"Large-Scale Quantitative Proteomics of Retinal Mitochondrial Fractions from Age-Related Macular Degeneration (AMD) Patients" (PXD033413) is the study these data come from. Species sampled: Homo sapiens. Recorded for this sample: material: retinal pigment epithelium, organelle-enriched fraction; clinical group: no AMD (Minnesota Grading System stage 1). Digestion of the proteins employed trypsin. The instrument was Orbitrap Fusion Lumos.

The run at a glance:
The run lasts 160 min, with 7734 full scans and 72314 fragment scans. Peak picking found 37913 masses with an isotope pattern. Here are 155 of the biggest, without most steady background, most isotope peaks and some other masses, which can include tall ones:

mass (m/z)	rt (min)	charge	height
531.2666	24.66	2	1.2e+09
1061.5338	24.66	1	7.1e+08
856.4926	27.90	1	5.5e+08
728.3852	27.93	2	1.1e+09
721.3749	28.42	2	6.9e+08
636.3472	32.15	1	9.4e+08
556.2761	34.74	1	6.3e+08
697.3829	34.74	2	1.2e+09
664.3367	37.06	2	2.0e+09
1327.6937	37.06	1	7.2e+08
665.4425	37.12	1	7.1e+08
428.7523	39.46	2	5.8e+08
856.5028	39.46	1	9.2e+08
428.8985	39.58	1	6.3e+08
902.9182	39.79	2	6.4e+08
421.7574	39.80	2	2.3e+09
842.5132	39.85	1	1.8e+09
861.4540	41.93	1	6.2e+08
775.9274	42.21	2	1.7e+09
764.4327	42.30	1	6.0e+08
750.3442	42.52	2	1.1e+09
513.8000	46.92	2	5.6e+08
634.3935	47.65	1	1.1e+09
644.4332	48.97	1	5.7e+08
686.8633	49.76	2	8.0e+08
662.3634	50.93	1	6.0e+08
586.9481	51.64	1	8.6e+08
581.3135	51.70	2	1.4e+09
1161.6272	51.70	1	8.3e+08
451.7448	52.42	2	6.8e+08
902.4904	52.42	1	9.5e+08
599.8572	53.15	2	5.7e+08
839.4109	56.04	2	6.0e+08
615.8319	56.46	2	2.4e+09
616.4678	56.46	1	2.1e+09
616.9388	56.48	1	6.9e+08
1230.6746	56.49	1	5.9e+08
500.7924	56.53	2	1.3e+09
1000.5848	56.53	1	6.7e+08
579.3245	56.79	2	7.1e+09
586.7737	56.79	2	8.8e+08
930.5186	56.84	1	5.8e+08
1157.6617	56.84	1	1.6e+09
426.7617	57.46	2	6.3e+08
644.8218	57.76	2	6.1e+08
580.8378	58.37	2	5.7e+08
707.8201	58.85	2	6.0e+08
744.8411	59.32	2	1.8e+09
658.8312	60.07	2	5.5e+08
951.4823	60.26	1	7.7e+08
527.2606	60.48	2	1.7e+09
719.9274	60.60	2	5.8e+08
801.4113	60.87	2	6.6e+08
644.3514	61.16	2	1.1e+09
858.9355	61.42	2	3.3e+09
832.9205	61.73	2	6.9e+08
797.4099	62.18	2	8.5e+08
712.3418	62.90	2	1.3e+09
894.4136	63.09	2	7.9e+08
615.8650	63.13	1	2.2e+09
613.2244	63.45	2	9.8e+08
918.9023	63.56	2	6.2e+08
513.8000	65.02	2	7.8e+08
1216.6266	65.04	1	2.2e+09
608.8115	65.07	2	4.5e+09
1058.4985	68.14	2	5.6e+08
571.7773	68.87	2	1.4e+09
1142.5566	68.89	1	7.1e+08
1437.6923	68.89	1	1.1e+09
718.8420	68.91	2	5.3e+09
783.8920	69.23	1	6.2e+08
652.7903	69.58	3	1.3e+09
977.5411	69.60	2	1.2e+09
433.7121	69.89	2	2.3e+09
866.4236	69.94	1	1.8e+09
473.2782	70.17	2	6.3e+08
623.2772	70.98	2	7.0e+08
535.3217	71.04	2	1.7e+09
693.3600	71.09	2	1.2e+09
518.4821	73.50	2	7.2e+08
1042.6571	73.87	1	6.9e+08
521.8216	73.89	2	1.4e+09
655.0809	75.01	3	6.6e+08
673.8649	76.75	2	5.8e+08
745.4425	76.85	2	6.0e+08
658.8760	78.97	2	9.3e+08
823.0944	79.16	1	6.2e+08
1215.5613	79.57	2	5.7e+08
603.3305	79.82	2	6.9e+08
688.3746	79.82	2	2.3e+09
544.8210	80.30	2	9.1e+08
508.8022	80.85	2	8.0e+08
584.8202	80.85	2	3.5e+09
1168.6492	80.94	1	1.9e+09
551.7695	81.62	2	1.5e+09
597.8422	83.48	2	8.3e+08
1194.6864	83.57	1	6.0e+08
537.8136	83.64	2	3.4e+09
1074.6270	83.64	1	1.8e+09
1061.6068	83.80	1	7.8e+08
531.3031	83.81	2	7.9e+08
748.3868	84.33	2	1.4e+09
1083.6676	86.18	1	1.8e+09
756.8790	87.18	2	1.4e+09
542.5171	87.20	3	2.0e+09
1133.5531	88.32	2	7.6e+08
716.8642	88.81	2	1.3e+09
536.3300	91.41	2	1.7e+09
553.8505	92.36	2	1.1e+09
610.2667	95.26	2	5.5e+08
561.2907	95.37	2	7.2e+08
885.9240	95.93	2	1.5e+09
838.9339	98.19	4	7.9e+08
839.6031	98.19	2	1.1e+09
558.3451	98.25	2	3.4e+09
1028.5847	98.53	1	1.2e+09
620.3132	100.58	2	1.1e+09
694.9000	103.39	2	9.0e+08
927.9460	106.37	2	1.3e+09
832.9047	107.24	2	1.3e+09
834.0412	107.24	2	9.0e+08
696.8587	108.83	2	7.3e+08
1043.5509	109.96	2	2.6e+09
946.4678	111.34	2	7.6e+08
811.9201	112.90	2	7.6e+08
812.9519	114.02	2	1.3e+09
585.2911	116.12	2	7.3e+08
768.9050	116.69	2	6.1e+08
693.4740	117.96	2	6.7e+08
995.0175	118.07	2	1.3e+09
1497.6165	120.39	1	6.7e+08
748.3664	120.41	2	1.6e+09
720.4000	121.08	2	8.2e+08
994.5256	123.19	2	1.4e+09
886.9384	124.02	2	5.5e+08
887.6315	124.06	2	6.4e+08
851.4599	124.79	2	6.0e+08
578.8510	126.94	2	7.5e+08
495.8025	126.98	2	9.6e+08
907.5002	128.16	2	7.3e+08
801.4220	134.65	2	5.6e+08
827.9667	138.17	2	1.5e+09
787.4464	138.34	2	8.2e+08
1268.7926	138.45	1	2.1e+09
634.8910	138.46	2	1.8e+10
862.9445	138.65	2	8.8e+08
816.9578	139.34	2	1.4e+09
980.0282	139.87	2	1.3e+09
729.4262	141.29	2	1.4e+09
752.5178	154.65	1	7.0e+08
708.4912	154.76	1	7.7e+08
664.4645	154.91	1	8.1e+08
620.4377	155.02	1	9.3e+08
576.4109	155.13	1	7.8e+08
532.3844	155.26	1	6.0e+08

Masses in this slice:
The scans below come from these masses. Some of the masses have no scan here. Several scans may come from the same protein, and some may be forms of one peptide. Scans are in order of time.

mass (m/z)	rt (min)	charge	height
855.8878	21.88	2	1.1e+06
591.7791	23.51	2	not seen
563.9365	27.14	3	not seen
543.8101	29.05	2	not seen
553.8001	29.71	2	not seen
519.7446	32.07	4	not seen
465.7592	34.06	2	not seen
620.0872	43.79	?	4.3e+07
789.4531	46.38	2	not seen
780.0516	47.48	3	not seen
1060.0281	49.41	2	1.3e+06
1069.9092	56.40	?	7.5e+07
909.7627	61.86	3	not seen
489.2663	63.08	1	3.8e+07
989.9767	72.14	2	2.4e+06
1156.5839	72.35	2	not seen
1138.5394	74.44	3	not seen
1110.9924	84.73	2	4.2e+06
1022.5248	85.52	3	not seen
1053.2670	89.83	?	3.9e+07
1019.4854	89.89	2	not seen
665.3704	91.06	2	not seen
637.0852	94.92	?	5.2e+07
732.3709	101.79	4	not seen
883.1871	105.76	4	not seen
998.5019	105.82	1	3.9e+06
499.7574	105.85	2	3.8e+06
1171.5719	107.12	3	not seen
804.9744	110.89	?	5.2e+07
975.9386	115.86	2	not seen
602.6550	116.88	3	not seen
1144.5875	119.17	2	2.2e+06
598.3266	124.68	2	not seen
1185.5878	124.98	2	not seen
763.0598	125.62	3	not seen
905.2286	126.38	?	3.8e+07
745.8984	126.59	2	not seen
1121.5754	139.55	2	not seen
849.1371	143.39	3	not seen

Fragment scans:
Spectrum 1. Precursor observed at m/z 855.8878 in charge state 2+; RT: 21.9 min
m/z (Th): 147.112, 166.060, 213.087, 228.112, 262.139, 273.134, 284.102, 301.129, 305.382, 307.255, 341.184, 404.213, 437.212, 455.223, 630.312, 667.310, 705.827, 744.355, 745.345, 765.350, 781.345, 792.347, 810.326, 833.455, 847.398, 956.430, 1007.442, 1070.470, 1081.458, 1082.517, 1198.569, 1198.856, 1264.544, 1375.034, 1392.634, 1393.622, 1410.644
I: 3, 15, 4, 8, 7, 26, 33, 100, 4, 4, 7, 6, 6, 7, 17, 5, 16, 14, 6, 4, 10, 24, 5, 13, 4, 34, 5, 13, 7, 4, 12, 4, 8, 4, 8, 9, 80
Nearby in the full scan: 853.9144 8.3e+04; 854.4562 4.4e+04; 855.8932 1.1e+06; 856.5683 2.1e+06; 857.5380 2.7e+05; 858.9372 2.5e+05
Ranking:
1. YHPDKNPDNPEAADK (secure)
Protein: DnaJ homolog subfamily C member 5 (DNAJC5, Q9H3Z4)
Assignments: 147.112 = y1, 213.087 = int(PD), 262.139 = y2, 273.134 = a2, 301.129 = b2, 341.184 = int(PDK), 404.213 = y4, 455.223 = int(PDKN), 630.312 = y6, 705.827 = y13²⁺, 744.355 = y7, 765.350 = y14-H2O²⁺, 956.430 = y9, 1070.470 = y10, 1081.458 = b9, 1198.569 = y11, 1392.634 = y13-H2O, 1393.622 = y13-NH3, 1410.644 = y13

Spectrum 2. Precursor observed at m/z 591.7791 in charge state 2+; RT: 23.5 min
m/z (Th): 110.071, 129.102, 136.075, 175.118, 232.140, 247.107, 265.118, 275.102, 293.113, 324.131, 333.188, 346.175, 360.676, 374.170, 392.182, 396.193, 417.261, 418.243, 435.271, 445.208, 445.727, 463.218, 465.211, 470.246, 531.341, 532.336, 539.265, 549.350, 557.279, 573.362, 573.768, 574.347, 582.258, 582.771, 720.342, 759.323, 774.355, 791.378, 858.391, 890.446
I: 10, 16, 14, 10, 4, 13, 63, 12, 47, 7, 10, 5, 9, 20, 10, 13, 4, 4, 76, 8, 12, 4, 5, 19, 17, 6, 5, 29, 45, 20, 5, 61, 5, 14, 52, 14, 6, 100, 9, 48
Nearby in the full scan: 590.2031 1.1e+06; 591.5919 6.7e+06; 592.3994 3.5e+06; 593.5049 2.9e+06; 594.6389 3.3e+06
Ranking:
1. EYVAYSHTGR (secure)
Protein: Endoplasmic reticulum-Golgi intermediate compartment protein 1 (ERGIC1, Q969X5)
Assignments: 110.071 = imm H, 136.075 = imm Y, 175.118 = y1, 232.140 = y2, 265.118 = a2, 275.102 = b2-H2O, 293.113 = b2, 333.188 = y3, 360.676 = y6²⁺, 374.170 = b3-H2O, 392.182 = b3, 396.193 = y7²⁺, 445.208 = b4-H2O, 445.727 = y8²⁺, 463.218 = b4, 470.246 = y4, 539.265 = y5-H2O, 557.279 = y5, 582.771 = p-H2O²⁺, 720.342 = y6, 774.355 = y7-NH3, 791.378 = y7, 890.446 = y8

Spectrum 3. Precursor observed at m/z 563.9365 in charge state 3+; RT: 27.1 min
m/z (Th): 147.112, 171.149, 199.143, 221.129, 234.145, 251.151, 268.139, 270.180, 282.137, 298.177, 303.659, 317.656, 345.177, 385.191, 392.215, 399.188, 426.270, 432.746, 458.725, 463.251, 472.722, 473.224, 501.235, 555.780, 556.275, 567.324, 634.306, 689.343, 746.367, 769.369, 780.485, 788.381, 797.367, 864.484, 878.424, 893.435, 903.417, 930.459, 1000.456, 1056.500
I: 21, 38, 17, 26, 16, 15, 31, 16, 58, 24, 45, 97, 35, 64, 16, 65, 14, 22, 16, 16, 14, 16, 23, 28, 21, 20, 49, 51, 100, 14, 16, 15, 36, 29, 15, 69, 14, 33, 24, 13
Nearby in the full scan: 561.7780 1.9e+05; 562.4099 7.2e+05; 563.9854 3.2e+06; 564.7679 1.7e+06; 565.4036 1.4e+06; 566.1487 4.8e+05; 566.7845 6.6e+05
Ranking:
1. GDRPHAYFGPEASASK (secure)
Protein: Alpha-N-acetylgalactosaminide alpha-2,6-sialyltransferase 2 (ST6GALNAC2, Q9UJ37)
Assignments: 147.112 = y1, 234.145 = y2, 282.137 = b5²⁺, 317.656 = b6²⁺, 345.177 = y7²⁺, 392.215 = y4, 399.188 = b7²⁺, 463.251 = y5, 472.722 = b8²⁺, 473.224 = b8²⁺ M+1, 501.235 = b9²⁺, 634.306 = b6, 689.343 = y7, 746.367 = y8, 769.369 = a7, 797.367 = b7, 893.435 = y9, 1056.500 = y10

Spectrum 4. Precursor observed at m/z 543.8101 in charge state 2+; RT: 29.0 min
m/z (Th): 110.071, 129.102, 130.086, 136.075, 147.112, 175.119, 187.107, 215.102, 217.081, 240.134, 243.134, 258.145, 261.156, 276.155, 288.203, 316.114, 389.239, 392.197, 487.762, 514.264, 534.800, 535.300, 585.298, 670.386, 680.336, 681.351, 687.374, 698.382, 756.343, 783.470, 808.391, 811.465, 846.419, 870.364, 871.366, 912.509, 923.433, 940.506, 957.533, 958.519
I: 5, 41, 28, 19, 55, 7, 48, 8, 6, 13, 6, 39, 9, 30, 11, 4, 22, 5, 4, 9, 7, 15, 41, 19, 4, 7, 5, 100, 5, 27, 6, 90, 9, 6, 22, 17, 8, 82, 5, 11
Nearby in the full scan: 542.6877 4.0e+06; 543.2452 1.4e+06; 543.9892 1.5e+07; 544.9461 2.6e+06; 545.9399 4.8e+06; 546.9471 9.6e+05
Ranking:
1. RVEEAILEK (secure)
Protein: Coiled-coil domain-containing protein 127 (CCDC127, Q96BQ5)
Assignments: 129.102 = y1-H2O, 130.086 = y1-NH3, 147.112 = y1, 243.134 = int(LE), 258.145 = y2-H2O, 276.155 = y2, 389.239 = y3, 514.264 = b4, 534.800 = p-H2O²⁺, 535.300 = p-NH3²⁺, 585.298 = b5, 670.386 = a6, 681.351 = b6-NH3, 698.382 = b6, 783.470 = a7, 811.465 = b7, 912.509 = y8-H2O, 940.506 = b8

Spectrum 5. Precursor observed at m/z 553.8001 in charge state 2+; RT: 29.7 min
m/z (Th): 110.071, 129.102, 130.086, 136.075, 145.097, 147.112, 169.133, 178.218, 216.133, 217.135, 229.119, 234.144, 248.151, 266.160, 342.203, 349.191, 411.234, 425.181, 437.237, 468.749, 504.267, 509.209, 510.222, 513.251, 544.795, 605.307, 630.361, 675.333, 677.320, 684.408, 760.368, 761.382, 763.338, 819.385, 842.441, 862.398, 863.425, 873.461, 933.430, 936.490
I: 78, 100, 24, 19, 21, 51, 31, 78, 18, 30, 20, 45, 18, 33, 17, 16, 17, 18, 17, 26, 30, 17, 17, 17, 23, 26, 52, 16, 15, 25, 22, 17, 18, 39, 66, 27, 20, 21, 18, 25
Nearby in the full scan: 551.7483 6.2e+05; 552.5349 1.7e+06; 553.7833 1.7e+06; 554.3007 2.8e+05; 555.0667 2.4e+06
Ranking:
1. VADHSLHLSK (secure)
Protein: Peroxiredoxin-4 (PRDX4, Q13162)
Assignments: 110.071 = imm H, 129.102 = y1-H2O, 130.086 = y1-NH3, 147.112 = y1, 216.133 = y2-H2O, 234.144 = y2, 411.234 = y7²⁺, 437.237 = b8²⁺, 468.749 = y8²⁺, 504.267 = y9²⁺, 510.222 = b5, 544.795 = p-H2O²⁺, 605.307 = b6-H2O, 684.408 = y6, 760.368 = b7, 873.461 = b8, 936.490 = y8

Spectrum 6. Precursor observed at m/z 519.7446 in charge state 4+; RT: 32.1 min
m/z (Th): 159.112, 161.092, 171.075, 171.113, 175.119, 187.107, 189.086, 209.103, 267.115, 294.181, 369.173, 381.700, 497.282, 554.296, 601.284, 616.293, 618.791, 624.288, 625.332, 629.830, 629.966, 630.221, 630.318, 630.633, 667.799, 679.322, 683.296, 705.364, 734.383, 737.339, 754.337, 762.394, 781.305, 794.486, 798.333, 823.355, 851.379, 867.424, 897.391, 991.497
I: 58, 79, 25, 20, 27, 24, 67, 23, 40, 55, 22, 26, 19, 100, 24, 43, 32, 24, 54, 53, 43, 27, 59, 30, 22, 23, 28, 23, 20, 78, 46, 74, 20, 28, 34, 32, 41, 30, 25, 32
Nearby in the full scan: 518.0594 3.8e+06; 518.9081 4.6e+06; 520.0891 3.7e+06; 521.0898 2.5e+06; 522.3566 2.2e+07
Ranking:
1. STSSSC(cam)HAPAVTQHAPYFK (probable)
Protein: Thioredoxin-dependent peroxide reductase, mitochondrial (PRDX3, P30048)
Assignments: 161.092 = a2, 171.075 = b2-H2O, 189.086 = b2, 294.181 = y2, 381.700 = y6²⁺, 554.296 = y4, 625.332 = y5, 629.830 = y11²⁺, 629.966 = y17³⁺, 762.394 = y6, 991.497 = y8

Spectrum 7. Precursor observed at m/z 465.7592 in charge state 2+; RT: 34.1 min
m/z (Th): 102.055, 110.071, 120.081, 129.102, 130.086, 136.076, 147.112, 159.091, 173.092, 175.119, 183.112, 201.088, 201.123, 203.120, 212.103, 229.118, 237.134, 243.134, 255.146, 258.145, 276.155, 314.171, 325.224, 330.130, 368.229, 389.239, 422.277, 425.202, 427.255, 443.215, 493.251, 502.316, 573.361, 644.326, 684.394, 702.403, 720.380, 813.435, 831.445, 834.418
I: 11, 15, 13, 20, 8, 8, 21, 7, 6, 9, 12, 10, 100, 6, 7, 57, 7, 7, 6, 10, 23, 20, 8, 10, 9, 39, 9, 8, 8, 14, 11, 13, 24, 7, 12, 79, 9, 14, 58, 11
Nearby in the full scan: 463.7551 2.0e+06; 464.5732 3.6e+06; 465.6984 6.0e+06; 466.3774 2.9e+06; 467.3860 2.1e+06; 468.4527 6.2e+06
Relative to scan 4, this peptide measures about 156.10 Da lighter. Shared peaks include that scan's y1, y2 and y3.
Ranking:
1. VEEAILEK (secure)
Protein: Coiled-coil domain-containing protein 127 (CCDC127, Q96BQ5)
Assignments: 102.055 = imm E, 129.102 = y1-H2O, 130.086 = y1-NH3, 147.112 = y1, 173.092 = int(EA-CO), 201.088 = int(EA), 201.123 = a2, 229.118 = b2, 243.134 = int(LE), 258.145 = y2-H2O, 276.155 = y2, 314.171 = int(EAI), 330.130 = int(EEA), 389.239 = y3, 427.255 = int(EAIL), 443.215 = int(EEAI), 573.361 = y5, 684.394 = y6-H2O, 702.403 = y6, 813.435 = y7-H2O, 831.445 = y7

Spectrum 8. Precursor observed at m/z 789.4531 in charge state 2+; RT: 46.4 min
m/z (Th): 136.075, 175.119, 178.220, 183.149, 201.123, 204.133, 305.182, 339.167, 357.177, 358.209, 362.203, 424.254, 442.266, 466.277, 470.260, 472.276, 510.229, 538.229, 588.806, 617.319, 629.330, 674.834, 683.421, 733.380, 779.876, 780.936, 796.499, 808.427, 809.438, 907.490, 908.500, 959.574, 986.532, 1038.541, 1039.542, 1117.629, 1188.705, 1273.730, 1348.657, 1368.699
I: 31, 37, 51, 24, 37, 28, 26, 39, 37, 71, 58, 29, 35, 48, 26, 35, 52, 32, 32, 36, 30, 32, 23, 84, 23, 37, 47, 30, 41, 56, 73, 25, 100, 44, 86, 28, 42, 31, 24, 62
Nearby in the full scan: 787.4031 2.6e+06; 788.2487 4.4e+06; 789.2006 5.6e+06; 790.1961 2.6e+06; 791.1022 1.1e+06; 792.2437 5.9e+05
Ranking:
1. RVQTVVLYGTVGTGK (secure)
Protein: NLR family member X1 (NLRX1, Q86UT6)
Assignments: 136.075 = imm Y, 204.133 = y2, 305.182 = y3, 362.203 = y4, 683.421 = b6, 780.936 = p-NH3²⁺, 796.499 = b7, 959.574 = b8, 1117.629 = b10, 1273.730 = b12
Likely also present: DIDGHMVNLDKYR (2+), giving 175.119 = y1, 466.277 = y3, 538.229 = b5, 808.427 = y6, 1038.541 = y8

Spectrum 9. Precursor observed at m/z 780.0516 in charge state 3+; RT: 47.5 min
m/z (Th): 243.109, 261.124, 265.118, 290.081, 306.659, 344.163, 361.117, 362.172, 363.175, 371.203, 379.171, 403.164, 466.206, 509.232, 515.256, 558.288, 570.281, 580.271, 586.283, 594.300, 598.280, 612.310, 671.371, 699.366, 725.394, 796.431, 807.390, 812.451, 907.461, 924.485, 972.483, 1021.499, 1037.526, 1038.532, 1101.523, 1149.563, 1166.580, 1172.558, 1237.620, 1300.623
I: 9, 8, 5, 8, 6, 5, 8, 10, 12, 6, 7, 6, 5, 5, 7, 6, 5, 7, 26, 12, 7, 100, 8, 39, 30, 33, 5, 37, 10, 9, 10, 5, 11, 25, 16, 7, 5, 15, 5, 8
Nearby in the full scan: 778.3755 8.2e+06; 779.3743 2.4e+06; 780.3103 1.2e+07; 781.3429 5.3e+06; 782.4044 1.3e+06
Ranking:
1. KDDGGIIIC(cam)EAQNQALPSGHSK (secure)
Protein: Cell adhesion molecule 4 (CADM4, Q8NFZ8)
Assignments: 243.109 = int(QN), 290.081 = int(C(cam)E), 306.659 = y6²⁺, 361.117 = int(C(cam)EA), 371.203 = y3, 379.171 = int(PSGH), 403.164 = int(IC(cam)E), 466.206 = int(PSGHS), 515.256 = y5, 558.288 = a6, 586.283 = b6, 594.300 = y6-H2O, 612.310 = y6, 671.371 = a7, 699.366 = b7, 725.394 = y7, 796.431 = y8, 807.390 = b15²⁺, 812.451 = b8, 907.461 = y9-NH3, 924.485 = y9, 972.483 = b9, 1021.499 = y10-NH3, 1038.532 = y10, 1101.523 = b10, 1149.563 = y11-NH3, 1166.580 = y11, 1172.558 = b11, 1237.620 = y12, 1300.623 = b12

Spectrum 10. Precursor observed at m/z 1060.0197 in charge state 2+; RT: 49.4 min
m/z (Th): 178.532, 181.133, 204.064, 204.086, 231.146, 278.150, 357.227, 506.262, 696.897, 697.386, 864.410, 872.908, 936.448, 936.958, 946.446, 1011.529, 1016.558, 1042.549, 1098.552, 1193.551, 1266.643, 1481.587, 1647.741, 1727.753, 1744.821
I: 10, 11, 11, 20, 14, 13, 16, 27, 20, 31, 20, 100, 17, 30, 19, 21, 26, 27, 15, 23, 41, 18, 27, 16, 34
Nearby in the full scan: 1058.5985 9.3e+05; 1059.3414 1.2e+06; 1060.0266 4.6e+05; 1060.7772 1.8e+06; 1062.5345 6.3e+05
Ranking:
1. KVFPPDEIEQVSNKDDMK (probable)
Protein: Mitochondrial carrier homolog 1 (MTCH1, Q9NZJ7)
Assignments: 278.150 = y2, 357.227 = b3-H2O, 864.410 = y15-NH3²⁺, 872.908 = y15²⁺, 936.448 = y8, 946.446 = y16²⁺, 1193.551 = y10, 1647.741 = y14, 1727.753 = y15-NH3, 1744.821 = y15

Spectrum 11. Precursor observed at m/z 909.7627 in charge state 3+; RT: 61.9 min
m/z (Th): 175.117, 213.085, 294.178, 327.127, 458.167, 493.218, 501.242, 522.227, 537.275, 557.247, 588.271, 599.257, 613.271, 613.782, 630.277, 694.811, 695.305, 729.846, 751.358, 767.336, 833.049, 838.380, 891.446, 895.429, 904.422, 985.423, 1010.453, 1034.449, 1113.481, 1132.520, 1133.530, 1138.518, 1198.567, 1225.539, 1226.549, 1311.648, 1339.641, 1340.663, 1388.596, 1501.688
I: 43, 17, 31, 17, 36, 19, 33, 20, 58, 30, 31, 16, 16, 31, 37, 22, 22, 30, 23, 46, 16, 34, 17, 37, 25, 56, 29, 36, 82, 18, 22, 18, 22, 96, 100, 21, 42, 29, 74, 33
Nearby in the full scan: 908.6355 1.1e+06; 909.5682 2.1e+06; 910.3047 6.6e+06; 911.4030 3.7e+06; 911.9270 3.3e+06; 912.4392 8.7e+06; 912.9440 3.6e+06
Ranking:
1. VDERPC(cam)IDQLLYSQDKHEYYR (secure)
Protein: GDP-fucose protein O-fucosyltransferase 2 (POFUT2, Q9Y2G5)
Assignments: 175.117 = y1, 327.127 = int(YY), 493.218 = b8²⁺, 501.242 = y3, 557.247 = b9²⁺, 613.271 = y9²⁺, 613.782 = b10²⁺, 630.277 = y4, 694.811 = y10²⁺, 751.358 = y11²⁺, 767.336 = y5, 895.429 = y6, 985.423 = b8, 1010.453 = y7, 1113.481 = b9, 1138.518 = y8, 1198.567 = a10, 1225.539 = y9, 1226.549 = b10, 1311.648 = a11, 1339.641 = b11, 1388.596 = y10, 1501.688 = y11

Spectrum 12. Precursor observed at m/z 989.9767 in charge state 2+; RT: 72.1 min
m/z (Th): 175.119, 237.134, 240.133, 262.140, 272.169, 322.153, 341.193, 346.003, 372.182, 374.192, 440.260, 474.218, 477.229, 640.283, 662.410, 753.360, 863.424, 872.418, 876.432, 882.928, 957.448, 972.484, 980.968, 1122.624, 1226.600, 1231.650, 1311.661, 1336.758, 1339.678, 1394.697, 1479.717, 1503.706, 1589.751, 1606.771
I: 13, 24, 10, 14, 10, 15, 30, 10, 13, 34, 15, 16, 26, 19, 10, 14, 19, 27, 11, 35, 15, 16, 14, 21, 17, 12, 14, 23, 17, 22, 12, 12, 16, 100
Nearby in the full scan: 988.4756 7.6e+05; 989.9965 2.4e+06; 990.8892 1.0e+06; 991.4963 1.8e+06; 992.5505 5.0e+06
Ranking:
1. VDERPC(cam)IDQLLYSQDK (probable)
Protein: GDP-fucose protein O-fucosyltransferase 2 (POFUT2, Q9Y2G5)
Assignments: 262.140 = y2, 372.182 = y3-H2O, 477.229 = y4, 640.283 = y5, 882.928 = y14²⁺, 980.968 = p-H2O²⁺, 1226.600 = b10, 1339.678 = b11, 1479.717 = y12, 1589.751 = b13

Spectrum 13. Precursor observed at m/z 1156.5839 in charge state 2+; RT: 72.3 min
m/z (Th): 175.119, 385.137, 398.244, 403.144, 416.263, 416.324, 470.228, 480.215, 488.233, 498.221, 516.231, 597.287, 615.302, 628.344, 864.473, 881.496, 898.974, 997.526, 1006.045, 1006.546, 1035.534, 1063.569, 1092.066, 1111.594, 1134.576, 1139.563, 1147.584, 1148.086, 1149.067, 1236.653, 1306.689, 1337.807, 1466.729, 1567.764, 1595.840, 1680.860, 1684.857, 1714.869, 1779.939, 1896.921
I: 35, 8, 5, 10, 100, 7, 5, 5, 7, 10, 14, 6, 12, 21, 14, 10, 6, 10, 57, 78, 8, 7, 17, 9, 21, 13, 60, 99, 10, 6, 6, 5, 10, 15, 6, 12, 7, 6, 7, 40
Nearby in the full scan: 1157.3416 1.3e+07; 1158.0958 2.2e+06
Ranking:
1. EGDTLVLTC(cam)AVTGNPRPN(deam)QIR (secure)
Protein: Cell adhesion molecule 4 (CADM4, Q8NFZ8)
Assignments: 175.119 = y1, 385.137 = b4-H2O, 403.144 = b4, 416.263 = y3, 488.233 = a5, 498.221 = b5-H2O, 516.231 = b5, 597.287 = b6-H2O, 615.302 = b6, 628.344 = y5, 864.473 = y7-NH3, 881.496 = y7, 898.974 = y16²⁺, 997.526 = y18-NH3²⁺, 1006.045 = y18²⁺, 1006.546 = y18²⁺ M+1, 1035.534 = y9-NH3, 1063.569 = y19²⁺, 1092.066 = y20²⁺, 1147.584 = p-H2O²⁺, 1148.086 = p-NH3²⁺, 1306.689 = y12-NH3, 1466.729 = y13-NH3, 1567.764 = y14-NH3, 1680.860 = y15-NH3, 1684.857 = b16, 1779.939 = y16-NH3, 1896.921 = b18

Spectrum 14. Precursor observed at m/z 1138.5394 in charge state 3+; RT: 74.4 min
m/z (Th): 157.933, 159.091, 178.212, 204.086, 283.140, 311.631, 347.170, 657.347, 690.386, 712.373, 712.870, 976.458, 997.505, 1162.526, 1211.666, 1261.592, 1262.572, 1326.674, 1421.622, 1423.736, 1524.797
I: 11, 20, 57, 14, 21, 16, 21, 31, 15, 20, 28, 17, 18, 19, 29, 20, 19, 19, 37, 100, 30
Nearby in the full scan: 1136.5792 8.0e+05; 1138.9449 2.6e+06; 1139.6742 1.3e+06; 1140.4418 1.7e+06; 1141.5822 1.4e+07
Ranking:
1. AFQYVETHGEVC(cam)PANWTPDS(fo)PTIKPSPAASK (outside chance)
2. AFQYVETHGEVC(cam)PANWTPDSPT(fo)IKPSPAASK (outside chance)
The site of the modification is ambiguous.
Protein: Thioredoxin-dependent peroxide reductase, mitochondrial (PRDX3, P30048), if the peptide is right
Assignments for the leading candidate: 159.091 = imm W, 283.140 = int(PAN), 347.170 = b3, 657.347 = y7, 712.373 = y14²⁺, 712.870 = y14²⁺ M+1, 976.458 = b8, 1162.526 = b10, 1211.666 = y12, 1261.592 = b11, 1326.674 = y13, 1421.622 = b12, 1423.736 = y14, 1524.797 = y15

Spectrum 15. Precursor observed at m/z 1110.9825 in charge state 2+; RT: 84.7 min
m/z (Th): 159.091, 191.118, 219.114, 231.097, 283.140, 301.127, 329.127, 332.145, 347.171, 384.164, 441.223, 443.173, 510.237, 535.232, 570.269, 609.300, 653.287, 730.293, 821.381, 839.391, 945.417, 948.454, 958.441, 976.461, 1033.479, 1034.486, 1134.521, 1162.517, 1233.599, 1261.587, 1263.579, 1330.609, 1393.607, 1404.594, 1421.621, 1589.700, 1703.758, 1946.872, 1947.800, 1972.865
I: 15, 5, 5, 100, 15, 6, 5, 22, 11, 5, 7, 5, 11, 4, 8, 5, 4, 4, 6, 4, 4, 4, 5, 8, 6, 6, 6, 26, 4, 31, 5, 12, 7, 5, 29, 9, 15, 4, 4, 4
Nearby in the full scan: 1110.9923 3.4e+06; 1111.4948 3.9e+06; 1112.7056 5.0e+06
Ranking:
1. AFQYVETHGEVC(cam)PANWTPD (secure)
Protein: Thioredoxin-dependent peroxide reductase, mitochondrial (PRDX3, P30048)
Assignments: 159.091 = imm W, 191.118 = a2, 219.114 = b2, 231.097 = y2, 283.140 = int(PAN), 301.127 = int(NW), 329.127 = int(C(cam)PA), 332.145 = y3, 347.171 = b3, 443.173 = int(C(cam)PAN), 510.237 = b4, 570.269 = int(PANWT), 609.300 = b5, 821.381 = b7-H2O, 839.391 = b7, 945.417 = b16²⁺, 948.454 = a8, 958.441 = b8-H2O, 976.461 = b8, 1033.479 = b9, 1034.486 = b9 M+1, 1134.521 = a10, 1162.517 = b10, 1233.599 = a11, 1261.587 = b11, 1404.594 = b12-NH3, 1421.621 = b12, 1589.700 = b14, 1703.758 = b15, 1972.865 = b17-H2O

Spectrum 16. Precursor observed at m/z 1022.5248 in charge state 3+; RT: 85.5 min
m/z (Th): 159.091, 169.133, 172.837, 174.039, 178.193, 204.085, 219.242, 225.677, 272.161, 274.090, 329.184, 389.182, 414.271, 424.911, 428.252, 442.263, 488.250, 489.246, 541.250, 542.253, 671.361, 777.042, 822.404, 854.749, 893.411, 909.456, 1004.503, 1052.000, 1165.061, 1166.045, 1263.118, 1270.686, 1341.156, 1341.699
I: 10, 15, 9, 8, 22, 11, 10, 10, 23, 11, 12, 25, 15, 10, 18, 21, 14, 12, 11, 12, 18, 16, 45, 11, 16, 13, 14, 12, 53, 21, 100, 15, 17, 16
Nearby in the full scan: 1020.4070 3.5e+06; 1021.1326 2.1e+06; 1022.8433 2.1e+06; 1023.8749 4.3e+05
Ranking:
1. SAILGVPVPEGLDKGDRPHAYFGPEASASK (uncertain)
Protein: Alpha-N-acetylgalactosaminide alpha-2,6-sialyltransferase 2 (ST6GALNAC2, Q9UJ37), if the peptide is right
Assignments: 272.161 = b3, 414.271 = a5, 442.263 = b5, 909.456 = y17²⁺, 1052.000 = y20²⁺, 1165.061 = y22²⁺, 1263.118 = y24²⁺, 1341.156 = y26²⁺

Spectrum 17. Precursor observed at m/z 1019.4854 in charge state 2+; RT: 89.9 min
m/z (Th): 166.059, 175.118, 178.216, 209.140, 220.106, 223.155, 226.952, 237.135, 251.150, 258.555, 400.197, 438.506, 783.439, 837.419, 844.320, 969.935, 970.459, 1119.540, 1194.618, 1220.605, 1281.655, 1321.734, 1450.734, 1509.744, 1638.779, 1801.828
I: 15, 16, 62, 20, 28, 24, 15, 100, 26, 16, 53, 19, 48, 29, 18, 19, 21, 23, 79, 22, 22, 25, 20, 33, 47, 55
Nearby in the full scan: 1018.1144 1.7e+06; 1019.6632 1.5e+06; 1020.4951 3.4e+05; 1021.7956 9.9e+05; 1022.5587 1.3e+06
Ranking:
1. VHYENNSPFLTITS(fo)MTR (uncertain)
2. VHYENNSPFLT(fo)ITSMTR (outside chance)
3. VHYENNSPFLTITSMT(fo)R (outside chance)
4. VHYENNSPFLTIT(fo)SMTR (outside chance)
The site of the modification is ambiguous.
Protein: Dolichyl-diphosphooligosaccharide--protein glycosyltransferase subunit 1 (RPN1, P04843)
Assignments for the leading candidate: 175.118 = y1, 209.140 = a2, 237.135 = b2, 400.197 = b3, 837.419 = y7, 969.935 = y16²⁺, 1194.618 = y10, 1281.655 = y11, 1509.744 = y13, 1638.779 = y14, 1801.828 = y15

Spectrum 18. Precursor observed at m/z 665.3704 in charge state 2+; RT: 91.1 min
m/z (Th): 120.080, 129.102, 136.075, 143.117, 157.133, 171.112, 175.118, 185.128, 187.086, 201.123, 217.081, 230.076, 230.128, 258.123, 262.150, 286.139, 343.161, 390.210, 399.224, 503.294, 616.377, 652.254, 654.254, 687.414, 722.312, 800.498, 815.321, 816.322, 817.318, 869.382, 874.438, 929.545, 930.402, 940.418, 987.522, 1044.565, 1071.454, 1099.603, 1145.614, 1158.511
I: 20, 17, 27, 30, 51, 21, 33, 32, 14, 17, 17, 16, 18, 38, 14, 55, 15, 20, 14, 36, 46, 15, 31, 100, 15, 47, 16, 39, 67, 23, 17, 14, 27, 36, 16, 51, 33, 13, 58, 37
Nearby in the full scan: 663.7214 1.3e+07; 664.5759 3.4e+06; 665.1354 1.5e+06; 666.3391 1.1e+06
Ranking:
1. ALTS(fo)EIALLQSR (probable)
Protein: Dolichyl-diphosphooligosaccharide--protein glycosyltransferase subunit 1 (RPN1, P04843)
Assignments: 157.133 = a2, 175.118 = y1, 185.128 = b2, 217.081 = int(TS(fo)), 262.150 = y2, 390.210 = y3, 503.294 = y4, 616.377 = y5, 687.414 = y6, 800.498 = y7, 929.545 = y8, 1044.565 = y9, 1145.614 = y10

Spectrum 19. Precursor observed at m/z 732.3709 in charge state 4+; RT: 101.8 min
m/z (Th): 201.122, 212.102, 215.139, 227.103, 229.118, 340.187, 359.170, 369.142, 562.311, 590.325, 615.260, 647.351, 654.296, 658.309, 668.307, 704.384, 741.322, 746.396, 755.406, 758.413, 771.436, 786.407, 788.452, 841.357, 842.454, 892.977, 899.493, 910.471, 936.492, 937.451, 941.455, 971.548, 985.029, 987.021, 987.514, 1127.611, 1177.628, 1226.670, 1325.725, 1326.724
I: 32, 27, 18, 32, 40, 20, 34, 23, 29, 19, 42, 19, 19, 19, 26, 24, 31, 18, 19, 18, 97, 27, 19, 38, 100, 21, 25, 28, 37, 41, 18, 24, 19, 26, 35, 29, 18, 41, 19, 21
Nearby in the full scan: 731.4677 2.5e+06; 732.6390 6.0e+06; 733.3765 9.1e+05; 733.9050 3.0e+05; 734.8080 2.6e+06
Ranking:
1. VEEQEPELTSTPNFVVEVIKND(-h2o)DGKK (uncertain)
2. VEEQEPELTSTPNFVVEVIKNDD(-h2o)GKK (uncertain)
The site of the modification is ambiguous.
Protein: Complement component 1 Q subcomponent-binding protein, mitochondrial (C1QBP, Q07021)
Assignments for the leading candidate: 201.122 = a2, 212.102 = int(PN), 215.139 = int(LT), 227.103 = int(EP), 229.118 = b2, 340.187 = int(PEL), 359.170 = int(PNF), 615.260 = b5, 658.309 = y6, 786.407 = y7, 841.357 = b7, 842.454 = y15²⁺, 892.977 = y16²⁺, 899.493 = y8, 936.492 = y17²⁺, 987.021 = y18²⁺, 987.514 = y18²⁺ M+1, 1127.611 = y10, 1226.670 = y11

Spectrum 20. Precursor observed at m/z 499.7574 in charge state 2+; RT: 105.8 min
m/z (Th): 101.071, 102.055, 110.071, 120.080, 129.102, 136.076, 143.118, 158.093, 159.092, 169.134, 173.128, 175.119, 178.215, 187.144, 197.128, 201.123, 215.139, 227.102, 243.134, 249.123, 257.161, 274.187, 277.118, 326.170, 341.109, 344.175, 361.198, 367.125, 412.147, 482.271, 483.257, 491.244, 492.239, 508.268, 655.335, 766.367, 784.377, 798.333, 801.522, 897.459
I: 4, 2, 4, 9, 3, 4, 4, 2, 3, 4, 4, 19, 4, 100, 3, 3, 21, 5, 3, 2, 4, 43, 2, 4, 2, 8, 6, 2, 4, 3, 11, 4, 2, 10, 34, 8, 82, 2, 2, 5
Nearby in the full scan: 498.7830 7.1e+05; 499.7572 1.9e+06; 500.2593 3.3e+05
Ranking:
1. TLEFFWR (secure)
Protein: Alpha-mannosidase 2 (MAN2A1, Q16706)
Assignments: 102.055 = imm E, 120.080 = imm F, 158.093 = y1-NH3, 159.092 = imm W, 175.119 = y1, 187.144 = a2, 197.128 = b2-H2O, 215.139 = b2, 243.134 = int(LE), 249.123 = int(EF-CO), 277.118 = int(EF), 326.170 = b3-H2O, 344.175 = y2-NH3, 361.198 = y2, 508.268 = y3, 655.335 = y4, 766.367 = y5-H2O, 784.377 = y5, 897.459 = y6

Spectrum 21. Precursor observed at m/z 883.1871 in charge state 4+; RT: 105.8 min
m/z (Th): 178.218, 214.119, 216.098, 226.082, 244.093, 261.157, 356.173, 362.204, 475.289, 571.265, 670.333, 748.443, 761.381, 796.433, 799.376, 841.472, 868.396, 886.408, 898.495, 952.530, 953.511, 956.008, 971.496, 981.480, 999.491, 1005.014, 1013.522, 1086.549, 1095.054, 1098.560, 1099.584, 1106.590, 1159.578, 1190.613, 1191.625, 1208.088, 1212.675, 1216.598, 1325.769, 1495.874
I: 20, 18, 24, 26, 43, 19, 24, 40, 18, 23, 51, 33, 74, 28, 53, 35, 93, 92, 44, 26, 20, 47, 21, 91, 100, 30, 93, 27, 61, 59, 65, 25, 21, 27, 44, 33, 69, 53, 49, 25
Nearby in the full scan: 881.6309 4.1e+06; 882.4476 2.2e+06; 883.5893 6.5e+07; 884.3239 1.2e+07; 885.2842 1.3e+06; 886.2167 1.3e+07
Ranking:
1. FAHTNVESLVNEYDDNGEGIILFRPSHLTNK (secure)
Protein: Protein disulfide-isomerase A3 (PDIA3, P30101)
Assignments: 214.119 = int(NV), 216.098 = int(TN), 226.082 = int(NE-H2O), 244.093 = int(NE), 261.157 = y2, 356.173 = b3, 362.204 = y3, 475.289 = y4, 571.265 = b5, 670.333 = b6, 748.443 = y13²⁺, 796.433 = y7, 799.376 = b7, 841.472 = y15²⁺, 868.396 = b8-H2O, 886.408 = b8, 898.495 = y16²⁺, 952.530 = y8, 956.008 = y17²⁺, 971.496 = a9, 981.480 = b9-H2O, 999.491 = b9, 1005.014 = y18-NH3²⁺, 1013.522 = y18²⁺, 1086.549 = y19-NH3²⁺, 1095.054 = y19²⁺, 1098.560 = b10, 1159.578 = y20²⁺, 1208.088 = y21-NH3²⁺, 1212.675 = y10, 1216.598 = y21²⁺, 1325.769 = y11, 1495.874 = y13

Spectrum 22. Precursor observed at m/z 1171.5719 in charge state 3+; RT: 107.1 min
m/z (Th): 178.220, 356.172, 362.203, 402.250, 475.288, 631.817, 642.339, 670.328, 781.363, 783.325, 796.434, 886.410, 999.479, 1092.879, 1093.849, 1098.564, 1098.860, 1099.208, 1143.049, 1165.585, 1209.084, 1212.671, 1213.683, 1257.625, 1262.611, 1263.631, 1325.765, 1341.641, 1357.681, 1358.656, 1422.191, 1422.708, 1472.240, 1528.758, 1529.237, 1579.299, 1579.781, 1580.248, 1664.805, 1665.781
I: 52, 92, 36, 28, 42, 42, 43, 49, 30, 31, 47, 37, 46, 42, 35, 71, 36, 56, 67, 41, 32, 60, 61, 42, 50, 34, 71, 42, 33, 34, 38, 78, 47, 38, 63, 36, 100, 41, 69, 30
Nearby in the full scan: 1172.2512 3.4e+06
Ranking:
1. FAHTNVESLVNEYDDN(-nh3)GEGIILFRPSHLTNK (outside chance)
Protein: Protein disulfide-isomerase A3 (PDIA3, P30101), if the peptide is right
Assignments: 356.172 = b3, 362.203 = y3, 475.288 = y4, 642.339 = a6, 670.328 = b6, 781.363 = b7-H2O, 796.434 = y7, 886.410 = b8, 999.479 = b9, 1098.564 = b10, 1165.585 = p-H2O³⁺, 1212.671 = y10, 1213.683 = y10 M+1, 1257.625 = y22²⁺, 1325.765 = y11, 1341.641 = b12, 1357.681 = y24²⁺, 1422.191 = y25²⁺, 1528.758 = y27²⁺, 1579.299 = y28²⁺

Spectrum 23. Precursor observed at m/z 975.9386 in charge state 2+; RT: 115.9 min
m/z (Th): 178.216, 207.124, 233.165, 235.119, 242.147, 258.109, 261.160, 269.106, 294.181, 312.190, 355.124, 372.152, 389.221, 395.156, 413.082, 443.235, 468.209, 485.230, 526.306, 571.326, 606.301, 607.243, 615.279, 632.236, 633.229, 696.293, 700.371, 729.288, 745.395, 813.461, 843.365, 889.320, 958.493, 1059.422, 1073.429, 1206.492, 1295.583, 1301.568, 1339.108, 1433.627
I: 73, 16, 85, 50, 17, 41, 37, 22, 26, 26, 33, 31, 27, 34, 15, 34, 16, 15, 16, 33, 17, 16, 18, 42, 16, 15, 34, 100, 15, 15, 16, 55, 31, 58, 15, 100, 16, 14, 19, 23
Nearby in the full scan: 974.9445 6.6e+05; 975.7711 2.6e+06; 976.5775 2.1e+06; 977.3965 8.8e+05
Ranking:
1. FIQENIFGIC(cam)PHMTED (secure)
Protein: Protein disulfide-isomerase A3 (PDIA3, P30101)
Assignments: 207.124 = int(PH-CO), 233.165 = a2, 235.119 = int(PH), 258.109 = int(QE), 261.160 = b2, 269.106 = int(HM), 372.152 = int(QEN), 389.221 = b3, 615.279 = b5-NH3, 632.236 = y5, 729.288 = y6, 745.395 = b6, 889.320 = y7, 1059.422 = y9, 1206.492 = y10, 1301.568 = y11-H2O, 1433.627 = y12

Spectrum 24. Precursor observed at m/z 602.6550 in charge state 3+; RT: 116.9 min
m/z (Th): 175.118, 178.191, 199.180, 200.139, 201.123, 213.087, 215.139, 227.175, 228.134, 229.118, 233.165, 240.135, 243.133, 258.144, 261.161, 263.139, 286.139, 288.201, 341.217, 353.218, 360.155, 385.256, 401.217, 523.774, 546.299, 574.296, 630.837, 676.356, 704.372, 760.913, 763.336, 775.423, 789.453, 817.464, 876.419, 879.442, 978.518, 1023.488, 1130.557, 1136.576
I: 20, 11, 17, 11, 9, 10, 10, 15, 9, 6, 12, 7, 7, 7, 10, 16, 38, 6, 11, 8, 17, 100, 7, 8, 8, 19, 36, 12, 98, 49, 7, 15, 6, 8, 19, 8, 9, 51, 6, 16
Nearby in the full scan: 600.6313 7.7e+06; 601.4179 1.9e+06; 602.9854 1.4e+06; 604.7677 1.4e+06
Ranking:
1. GDLLFLTNFREDPIR (secure)
Protein: Signal peptidase complex catalytic subunit SEC11C (SEC11C, Q9BY50)
Assignments: 175.118 = y1, 199.180 = int(LL-CO), 201.123 = int(DL-CO), 213.087 = int(DP), 215.139 = int(LT), 227.175 = int(LL), 229.118 = int(DL), 233.165 = int(LF-CO), 258.144 = a3, 261.161 = int(LF), 286.139 = b3, 288.201 = y2, 385.256 = y3, 523.774 = y8²⁺, 574.296 = y9²⁺, 630.837 = y10²⁺, 704.372 = y11²⁺, 760.913 = y12²⁺, 1130.557 = y9-NH3

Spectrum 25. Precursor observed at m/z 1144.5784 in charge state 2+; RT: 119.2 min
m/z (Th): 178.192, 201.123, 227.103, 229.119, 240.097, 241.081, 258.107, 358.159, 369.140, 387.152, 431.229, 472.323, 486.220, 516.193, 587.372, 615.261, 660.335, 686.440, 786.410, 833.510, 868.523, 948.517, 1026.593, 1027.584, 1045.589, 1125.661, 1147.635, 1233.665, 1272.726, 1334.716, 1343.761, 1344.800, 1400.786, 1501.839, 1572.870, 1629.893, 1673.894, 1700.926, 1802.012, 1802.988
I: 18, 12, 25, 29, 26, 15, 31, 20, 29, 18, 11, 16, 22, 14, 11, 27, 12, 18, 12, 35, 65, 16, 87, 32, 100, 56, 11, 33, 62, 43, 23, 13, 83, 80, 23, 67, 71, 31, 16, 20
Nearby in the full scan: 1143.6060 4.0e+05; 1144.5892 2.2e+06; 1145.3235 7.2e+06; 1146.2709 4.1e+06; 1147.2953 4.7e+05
Ranking:
1. VEEQEPELTSTPN(deam)FVVEVIK (secure)
Protein: Complement component 1 Q subcomponent-binding protein, mitochondrial (C1QBP, Q07021)
Assignments: 201.123 = a2, 229.119 = b2, 358.159 = b3, 369.140 = int(EEQ-H2O), 387.152 = int(EEQ), 486.220 = b4, 516.193 = int(EEQE), 587.372 = y5, 615.261 = b5, 686.440 = y6, 833.510 = y7, 1027.584 = y9-H2O, 1045.589 = y9, 1233.665 = y11, 1334.716 = y12, 1673.894 = y15

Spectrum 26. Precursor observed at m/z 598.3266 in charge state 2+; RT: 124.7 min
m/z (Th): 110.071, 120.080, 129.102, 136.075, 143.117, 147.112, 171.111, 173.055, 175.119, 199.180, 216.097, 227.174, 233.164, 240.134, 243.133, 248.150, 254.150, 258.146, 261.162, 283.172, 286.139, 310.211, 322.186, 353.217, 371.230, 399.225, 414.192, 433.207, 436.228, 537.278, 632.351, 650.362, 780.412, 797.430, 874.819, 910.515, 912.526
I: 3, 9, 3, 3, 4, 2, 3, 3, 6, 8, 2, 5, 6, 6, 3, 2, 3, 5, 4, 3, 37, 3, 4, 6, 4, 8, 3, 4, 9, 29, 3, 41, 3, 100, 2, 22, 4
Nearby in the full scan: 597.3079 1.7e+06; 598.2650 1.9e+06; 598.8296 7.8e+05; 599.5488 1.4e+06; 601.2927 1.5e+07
Ranking:
1. GDLLFLTNFR (secure)
Protein: Signal peptidase complex catalytic subunit SEC11C (SEC11C, Q9BY50)
Assignments: 120.080 = imm F, 173.055 = b2, 175.119 = y1, 199.180 = int(LL-CO), 216.097 = int(TN), 227.174 = int(LL), 233.164 = int(LF-CO), 258.146 = a3, 261.162 = int(LF), 286.139 = b3, 322.186 = y2, 371.230 = a4, 399.225 = b4, 436.228 = y3, 537.278 = y4, 632.351 = y5-H2O, 650.362 = y5, 797.430 = y6, 910.515 = y7

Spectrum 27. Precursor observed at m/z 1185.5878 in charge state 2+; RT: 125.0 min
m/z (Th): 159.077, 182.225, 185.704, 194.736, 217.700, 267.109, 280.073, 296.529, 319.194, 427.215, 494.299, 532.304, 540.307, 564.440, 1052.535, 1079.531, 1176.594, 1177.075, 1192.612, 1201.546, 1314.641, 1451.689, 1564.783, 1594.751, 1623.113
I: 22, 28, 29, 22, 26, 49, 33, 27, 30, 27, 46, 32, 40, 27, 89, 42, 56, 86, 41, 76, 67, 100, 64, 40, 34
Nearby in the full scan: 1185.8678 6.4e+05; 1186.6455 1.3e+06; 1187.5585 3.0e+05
Ranking:
1. EHPSLELLHLYFNELSSEGR (probable)
Protein: NLR family member X1 (NLRX1, Q86UT6)
Assignments: 267.109 = b2, 427.215 = int(PSLE), 540.307 = int(PSLEL), 1052.535 = y18²⁺, 1176.594 = p-H2O²⁺, 1177.075 = p-NH3²⁺, 1201.546 = y10, 1314.641 = y11, 1451.689 = y12, 1564.783 = y13

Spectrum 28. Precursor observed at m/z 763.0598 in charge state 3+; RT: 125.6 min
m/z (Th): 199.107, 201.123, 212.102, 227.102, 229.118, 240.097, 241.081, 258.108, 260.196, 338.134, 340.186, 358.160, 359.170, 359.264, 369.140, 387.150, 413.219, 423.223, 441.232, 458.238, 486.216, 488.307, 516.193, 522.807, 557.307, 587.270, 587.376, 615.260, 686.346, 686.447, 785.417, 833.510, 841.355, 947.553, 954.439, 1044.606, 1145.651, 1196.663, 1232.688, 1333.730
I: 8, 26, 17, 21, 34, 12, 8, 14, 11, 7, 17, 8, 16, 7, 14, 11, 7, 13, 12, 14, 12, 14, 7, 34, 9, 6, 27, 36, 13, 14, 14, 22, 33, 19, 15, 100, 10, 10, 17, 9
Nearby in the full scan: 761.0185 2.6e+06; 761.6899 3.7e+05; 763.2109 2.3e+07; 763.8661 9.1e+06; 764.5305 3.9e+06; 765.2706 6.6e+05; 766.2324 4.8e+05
Compared with scan 25, the neutral mass is about 0.98 Da lighter. The peaks in common include scan 25's b2, b3, b4, b5, y5, y6 and y7. Shifted by that mass: scan 25's y9 to 1044.606, y11 to 1232.688, y12 to 1333.730.
Ranking:
1. VEEQEPELTSTPNFVVEVIK (secure)
Protein: Complement component 1 Q subcomponent-binding protein, mitochondrial (C1QBP, Q07021)
Assignments: 199.107 = int(TP), 201.123 = a2, 212.102 = int(PN), 227.102 = int(EP), 229.118 = b2, 240.097 = int(EQ-H2O), 258.108 = int(EQ), 260.196 = y2, 340.186 = int(PEL), 358.160 = b3, 359.170 = int(PNF), 359.264 = y3, 369.140 = int(EEQ-H2O), 387.150 = int(EEQ), 441.232 = int(PELT), 458.238 = int(PNFV), 486.216 = b4, 488.307 = y4, 516.193 = int(EEQE), 522.807 = y9²⁺, 557.307 = int(PNFVV), 587.376 = y5, 615.260 = b5, 686.346 = int(PNFVVE), 686.447 = y6, 833.510 = y7, 841.355 = b7, 947.553 = y8, 954.439 = b8, 1044.606 = y9, 1145.651 = y10, 1232.688 = y11, 1333.730 = y12

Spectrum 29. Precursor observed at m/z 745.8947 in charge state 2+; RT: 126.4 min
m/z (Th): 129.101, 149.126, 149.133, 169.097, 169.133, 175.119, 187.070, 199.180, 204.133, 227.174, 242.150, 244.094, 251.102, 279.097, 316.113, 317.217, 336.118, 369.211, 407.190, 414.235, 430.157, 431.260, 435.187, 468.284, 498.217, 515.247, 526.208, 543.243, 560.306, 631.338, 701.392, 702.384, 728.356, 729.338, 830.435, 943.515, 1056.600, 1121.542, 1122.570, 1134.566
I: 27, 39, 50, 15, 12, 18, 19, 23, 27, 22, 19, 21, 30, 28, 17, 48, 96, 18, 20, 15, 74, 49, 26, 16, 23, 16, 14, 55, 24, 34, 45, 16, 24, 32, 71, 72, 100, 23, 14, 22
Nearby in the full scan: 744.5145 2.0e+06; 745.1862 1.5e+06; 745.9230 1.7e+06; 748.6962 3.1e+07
Ranking:
1. DYGVLLEGS(fo)GLALR (favoured)
Protein: Thioredoxin-dependent peroxide reductase, mitochondrial (PRDX3, P30048), if the peptide is right
Assignments: 175.119 = y1, 242.150 = int(GLA), 251.102 = a2, 279.097 = b2, 336.118 = b3, 407.190 = a4, 435.187 = b4, 701.392 = y7, 830.435 = y8, 943.515 = y9, 1056.600 = y10

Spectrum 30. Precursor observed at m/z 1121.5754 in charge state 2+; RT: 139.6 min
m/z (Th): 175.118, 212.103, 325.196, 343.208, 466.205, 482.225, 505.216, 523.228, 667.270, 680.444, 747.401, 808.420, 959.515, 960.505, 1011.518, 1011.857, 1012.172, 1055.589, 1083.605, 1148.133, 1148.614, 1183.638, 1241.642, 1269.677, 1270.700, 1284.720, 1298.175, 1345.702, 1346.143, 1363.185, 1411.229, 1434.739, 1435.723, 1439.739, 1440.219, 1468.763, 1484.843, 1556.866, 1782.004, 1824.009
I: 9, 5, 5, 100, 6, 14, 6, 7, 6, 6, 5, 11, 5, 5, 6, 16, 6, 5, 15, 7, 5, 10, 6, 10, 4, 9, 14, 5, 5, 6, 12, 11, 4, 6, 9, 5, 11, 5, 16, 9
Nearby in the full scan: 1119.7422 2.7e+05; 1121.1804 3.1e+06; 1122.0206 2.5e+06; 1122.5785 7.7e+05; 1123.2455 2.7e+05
Ranking: unknown

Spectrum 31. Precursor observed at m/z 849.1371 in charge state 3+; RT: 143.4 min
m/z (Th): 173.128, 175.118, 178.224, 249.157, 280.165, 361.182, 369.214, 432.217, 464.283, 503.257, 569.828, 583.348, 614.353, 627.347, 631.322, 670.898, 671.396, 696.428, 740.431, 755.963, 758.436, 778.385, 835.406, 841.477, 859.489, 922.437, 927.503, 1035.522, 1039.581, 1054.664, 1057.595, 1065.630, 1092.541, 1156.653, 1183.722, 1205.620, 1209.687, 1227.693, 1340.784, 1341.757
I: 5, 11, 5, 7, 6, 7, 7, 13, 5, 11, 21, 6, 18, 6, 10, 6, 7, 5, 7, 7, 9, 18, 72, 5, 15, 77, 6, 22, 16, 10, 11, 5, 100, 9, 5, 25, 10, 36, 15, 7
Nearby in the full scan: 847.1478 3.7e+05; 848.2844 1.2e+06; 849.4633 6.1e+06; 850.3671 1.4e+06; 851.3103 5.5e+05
Ranking:
1. YIGPLTITPTVALIGLSGFQAAGER (secure)
Protein: Solute carrier family 23 member 2 (SLC23A2, Q9UGH3)
Assignments: 175.118 = y1, 249.157 = a2, 361.182 = y3, 369.214 = int(GPLT), 432.217 = y4, 503.257 = y5, 627.347 = b6-H2O, 631.322 = y6, 740.431 = b7-H2O, 758.436 = b7, 778.385 = y7, 835.406 = y8, 841.477 = b8-H2O, 859.489 = b8, 922.437 = y9, 1035.522 = y10, 1039.581 = b10-H2O, 1057.595 = b10, 1092.541 = y11, 1156.653 = b11, 1205.620 = y12, 1209.687 = b12-H2O, 1227.693 = b12, 1340.784 = b13

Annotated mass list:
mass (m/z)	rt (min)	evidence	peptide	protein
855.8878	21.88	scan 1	YHPDKNPDNPEAADK	DNAJC5
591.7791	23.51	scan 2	EYVAYSHTGR	ERGIC1
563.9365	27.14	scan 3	GDRPHAYFGPEASASK	ST6GALNAC2
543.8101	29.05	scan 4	RVEEAILEK	CCDC127
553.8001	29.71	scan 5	VADHSLHLSK	PRDX4
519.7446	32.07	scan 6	STSSSC(cam)HAPAVTQHAPYFK	PRDX3
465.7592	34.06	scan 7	VEEAILEK	CCDC127
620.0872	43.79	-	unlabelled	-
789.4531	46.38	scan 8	RVQTVVLYGTVGTGK	NLRX1
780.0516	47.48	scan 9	KDDGGIIIC(cam)EAQNQALPSGHSK	CADM4
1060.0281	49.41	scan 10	KVFPPDEIEQVSNKDDMK	MTCH1
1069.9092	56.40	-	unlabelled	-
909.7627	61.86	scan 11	VDERPC(cam)IDQLLYSQDKHEYYR	POFUT2
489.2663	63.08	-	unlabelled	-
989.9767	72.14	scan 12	VDERPC(cam)IDQLLYSQDK	POFUT2
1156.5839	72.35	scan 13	EGDTLVLTC(cam)AVTGNPRPN(deam)QIR	CADM4
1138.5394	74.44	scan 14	AFQYVETHGEVC(cam)PANWTPDS(fo)PTIKPSPAASK (only a guess)	PRDX3, if the peptide is right
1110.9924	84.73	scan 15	AFQYVETHGEVC(cam)PANWTPD	PRDX3
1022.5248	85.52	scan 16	SAILGVPVPEGLDKGDRPHAYFGPEASASK (uncertain)	ST6GALNAC2, if the peptide is right
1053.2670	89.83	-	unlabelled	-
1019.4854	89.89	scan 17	VHYENNSPFLTITS(fo)MTR (site uncertain)	RPN1
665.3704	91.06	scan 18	ALTS(fo)EIALLQSR	RPN1
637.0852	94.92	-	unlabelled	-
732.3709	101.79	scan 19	VEEQEPELTSTPNFVVEVIKND(-h2o)DGKK (site uncertain)	C1QBP
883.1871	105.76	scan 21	FAHTNVESLVNEYDDNGEGIILFRPSHLTNK	PDIA3
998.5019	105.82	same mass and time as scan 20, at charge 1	TLEFFWR	MAN2A1
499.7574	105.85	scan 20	TLEFFWR	MAN2A1
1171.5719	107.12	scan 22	FAHTNVESLVNEYDDN(-nh3)GEGIILFRPSHLTNK (only a guess)	PDIA3, if the peptide is right
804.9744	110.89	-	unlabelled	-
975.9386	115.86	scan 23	FIQENIFGIC(cam)PHMTED	PDIA3
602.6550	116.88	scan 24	GDLLFLTNFREDPIR	SEC11C
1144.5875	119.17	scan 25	VEEQEPELTSTPN(deam)FVVEVIK	C1QBP
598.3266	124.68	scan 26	GDLLFLTNFR	SEC11C
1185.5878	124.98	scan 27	EHPSLELLHLYFNELSSEGR	NLRX1
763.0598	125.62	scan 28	VEEQEPELTSTPNFVVEVIK	C1QBP
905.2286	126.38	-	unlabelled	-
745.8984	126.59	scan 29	DYGVLLEGS(fo)GLALR (uncertain)	PRDX3, if the peptide is right
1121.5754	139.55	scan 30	unlabelled	-
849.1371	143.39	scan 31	YIGPLTITPTVALIGLSGFQAAGER	SLC23A2

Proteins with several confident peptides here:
- Scans 4 and 7: 2 peptides of Coiled-coil domain-containing protein 127 (CCDC127, Q96BQ5). These scans cover residues 252-260 of its 260 residues.
- Scans 6 and 15: 2 peptides of Thioredoxin-dependent peroxide reductase, mitochondrial (PRDX3, P30048). These scans cover residues 55-73 and 218-236 of its 256 residues. Scans 14 and 29 may belong here too.
- Scans 8 and 27: 2 peptides of NLR family member X1 (NLRX1, Q86UT6). These scans cover residues 158-172 and 861-880 of its 975 residues.
- Scans 9 and 13: 2 peptides of Cell adhesion molecule 4 (CADM4, Q8NFZ8). These scans cover residues 191-212 and 237-257 of its 388 residues.
- Scans 11 and 12: 2 peptides of GDP-fucose protein O-fucosyltransferase 2 (POFUT2, Q9Y2G5). These scans cover residues 156-176 of its 429 residues.
- Scans 17 and 18: 2 peptides of Dolichyl-diphosphooligosaccharide--protein glycosyltransferase subunit 1 (RPN1, P04843). These scans cover residues 216-232 and 525-536 of its 607 residues.
- Scans 19, 25 and 28: 2 peptides of Complement component 1 Q subcomponent-binding protein, mitochondrial (C1QBP, Q07021). These scans cover residues 155-180 of its 282 residues.
- Scans 21 and 23: 2 peptides of Protein disulfide-isomerase A3 (PDIA3, P30101). These scans cover residues 184-214 and 235-250 of its 505 residues. Scan 22 may belong here too.
- Scans 24 and 26: 2 peptides of Signal peptidase complex catalytic subunit SEC11C (SEC11C, Q9BY50). These scans cover residues 76-90 of its 192 residues.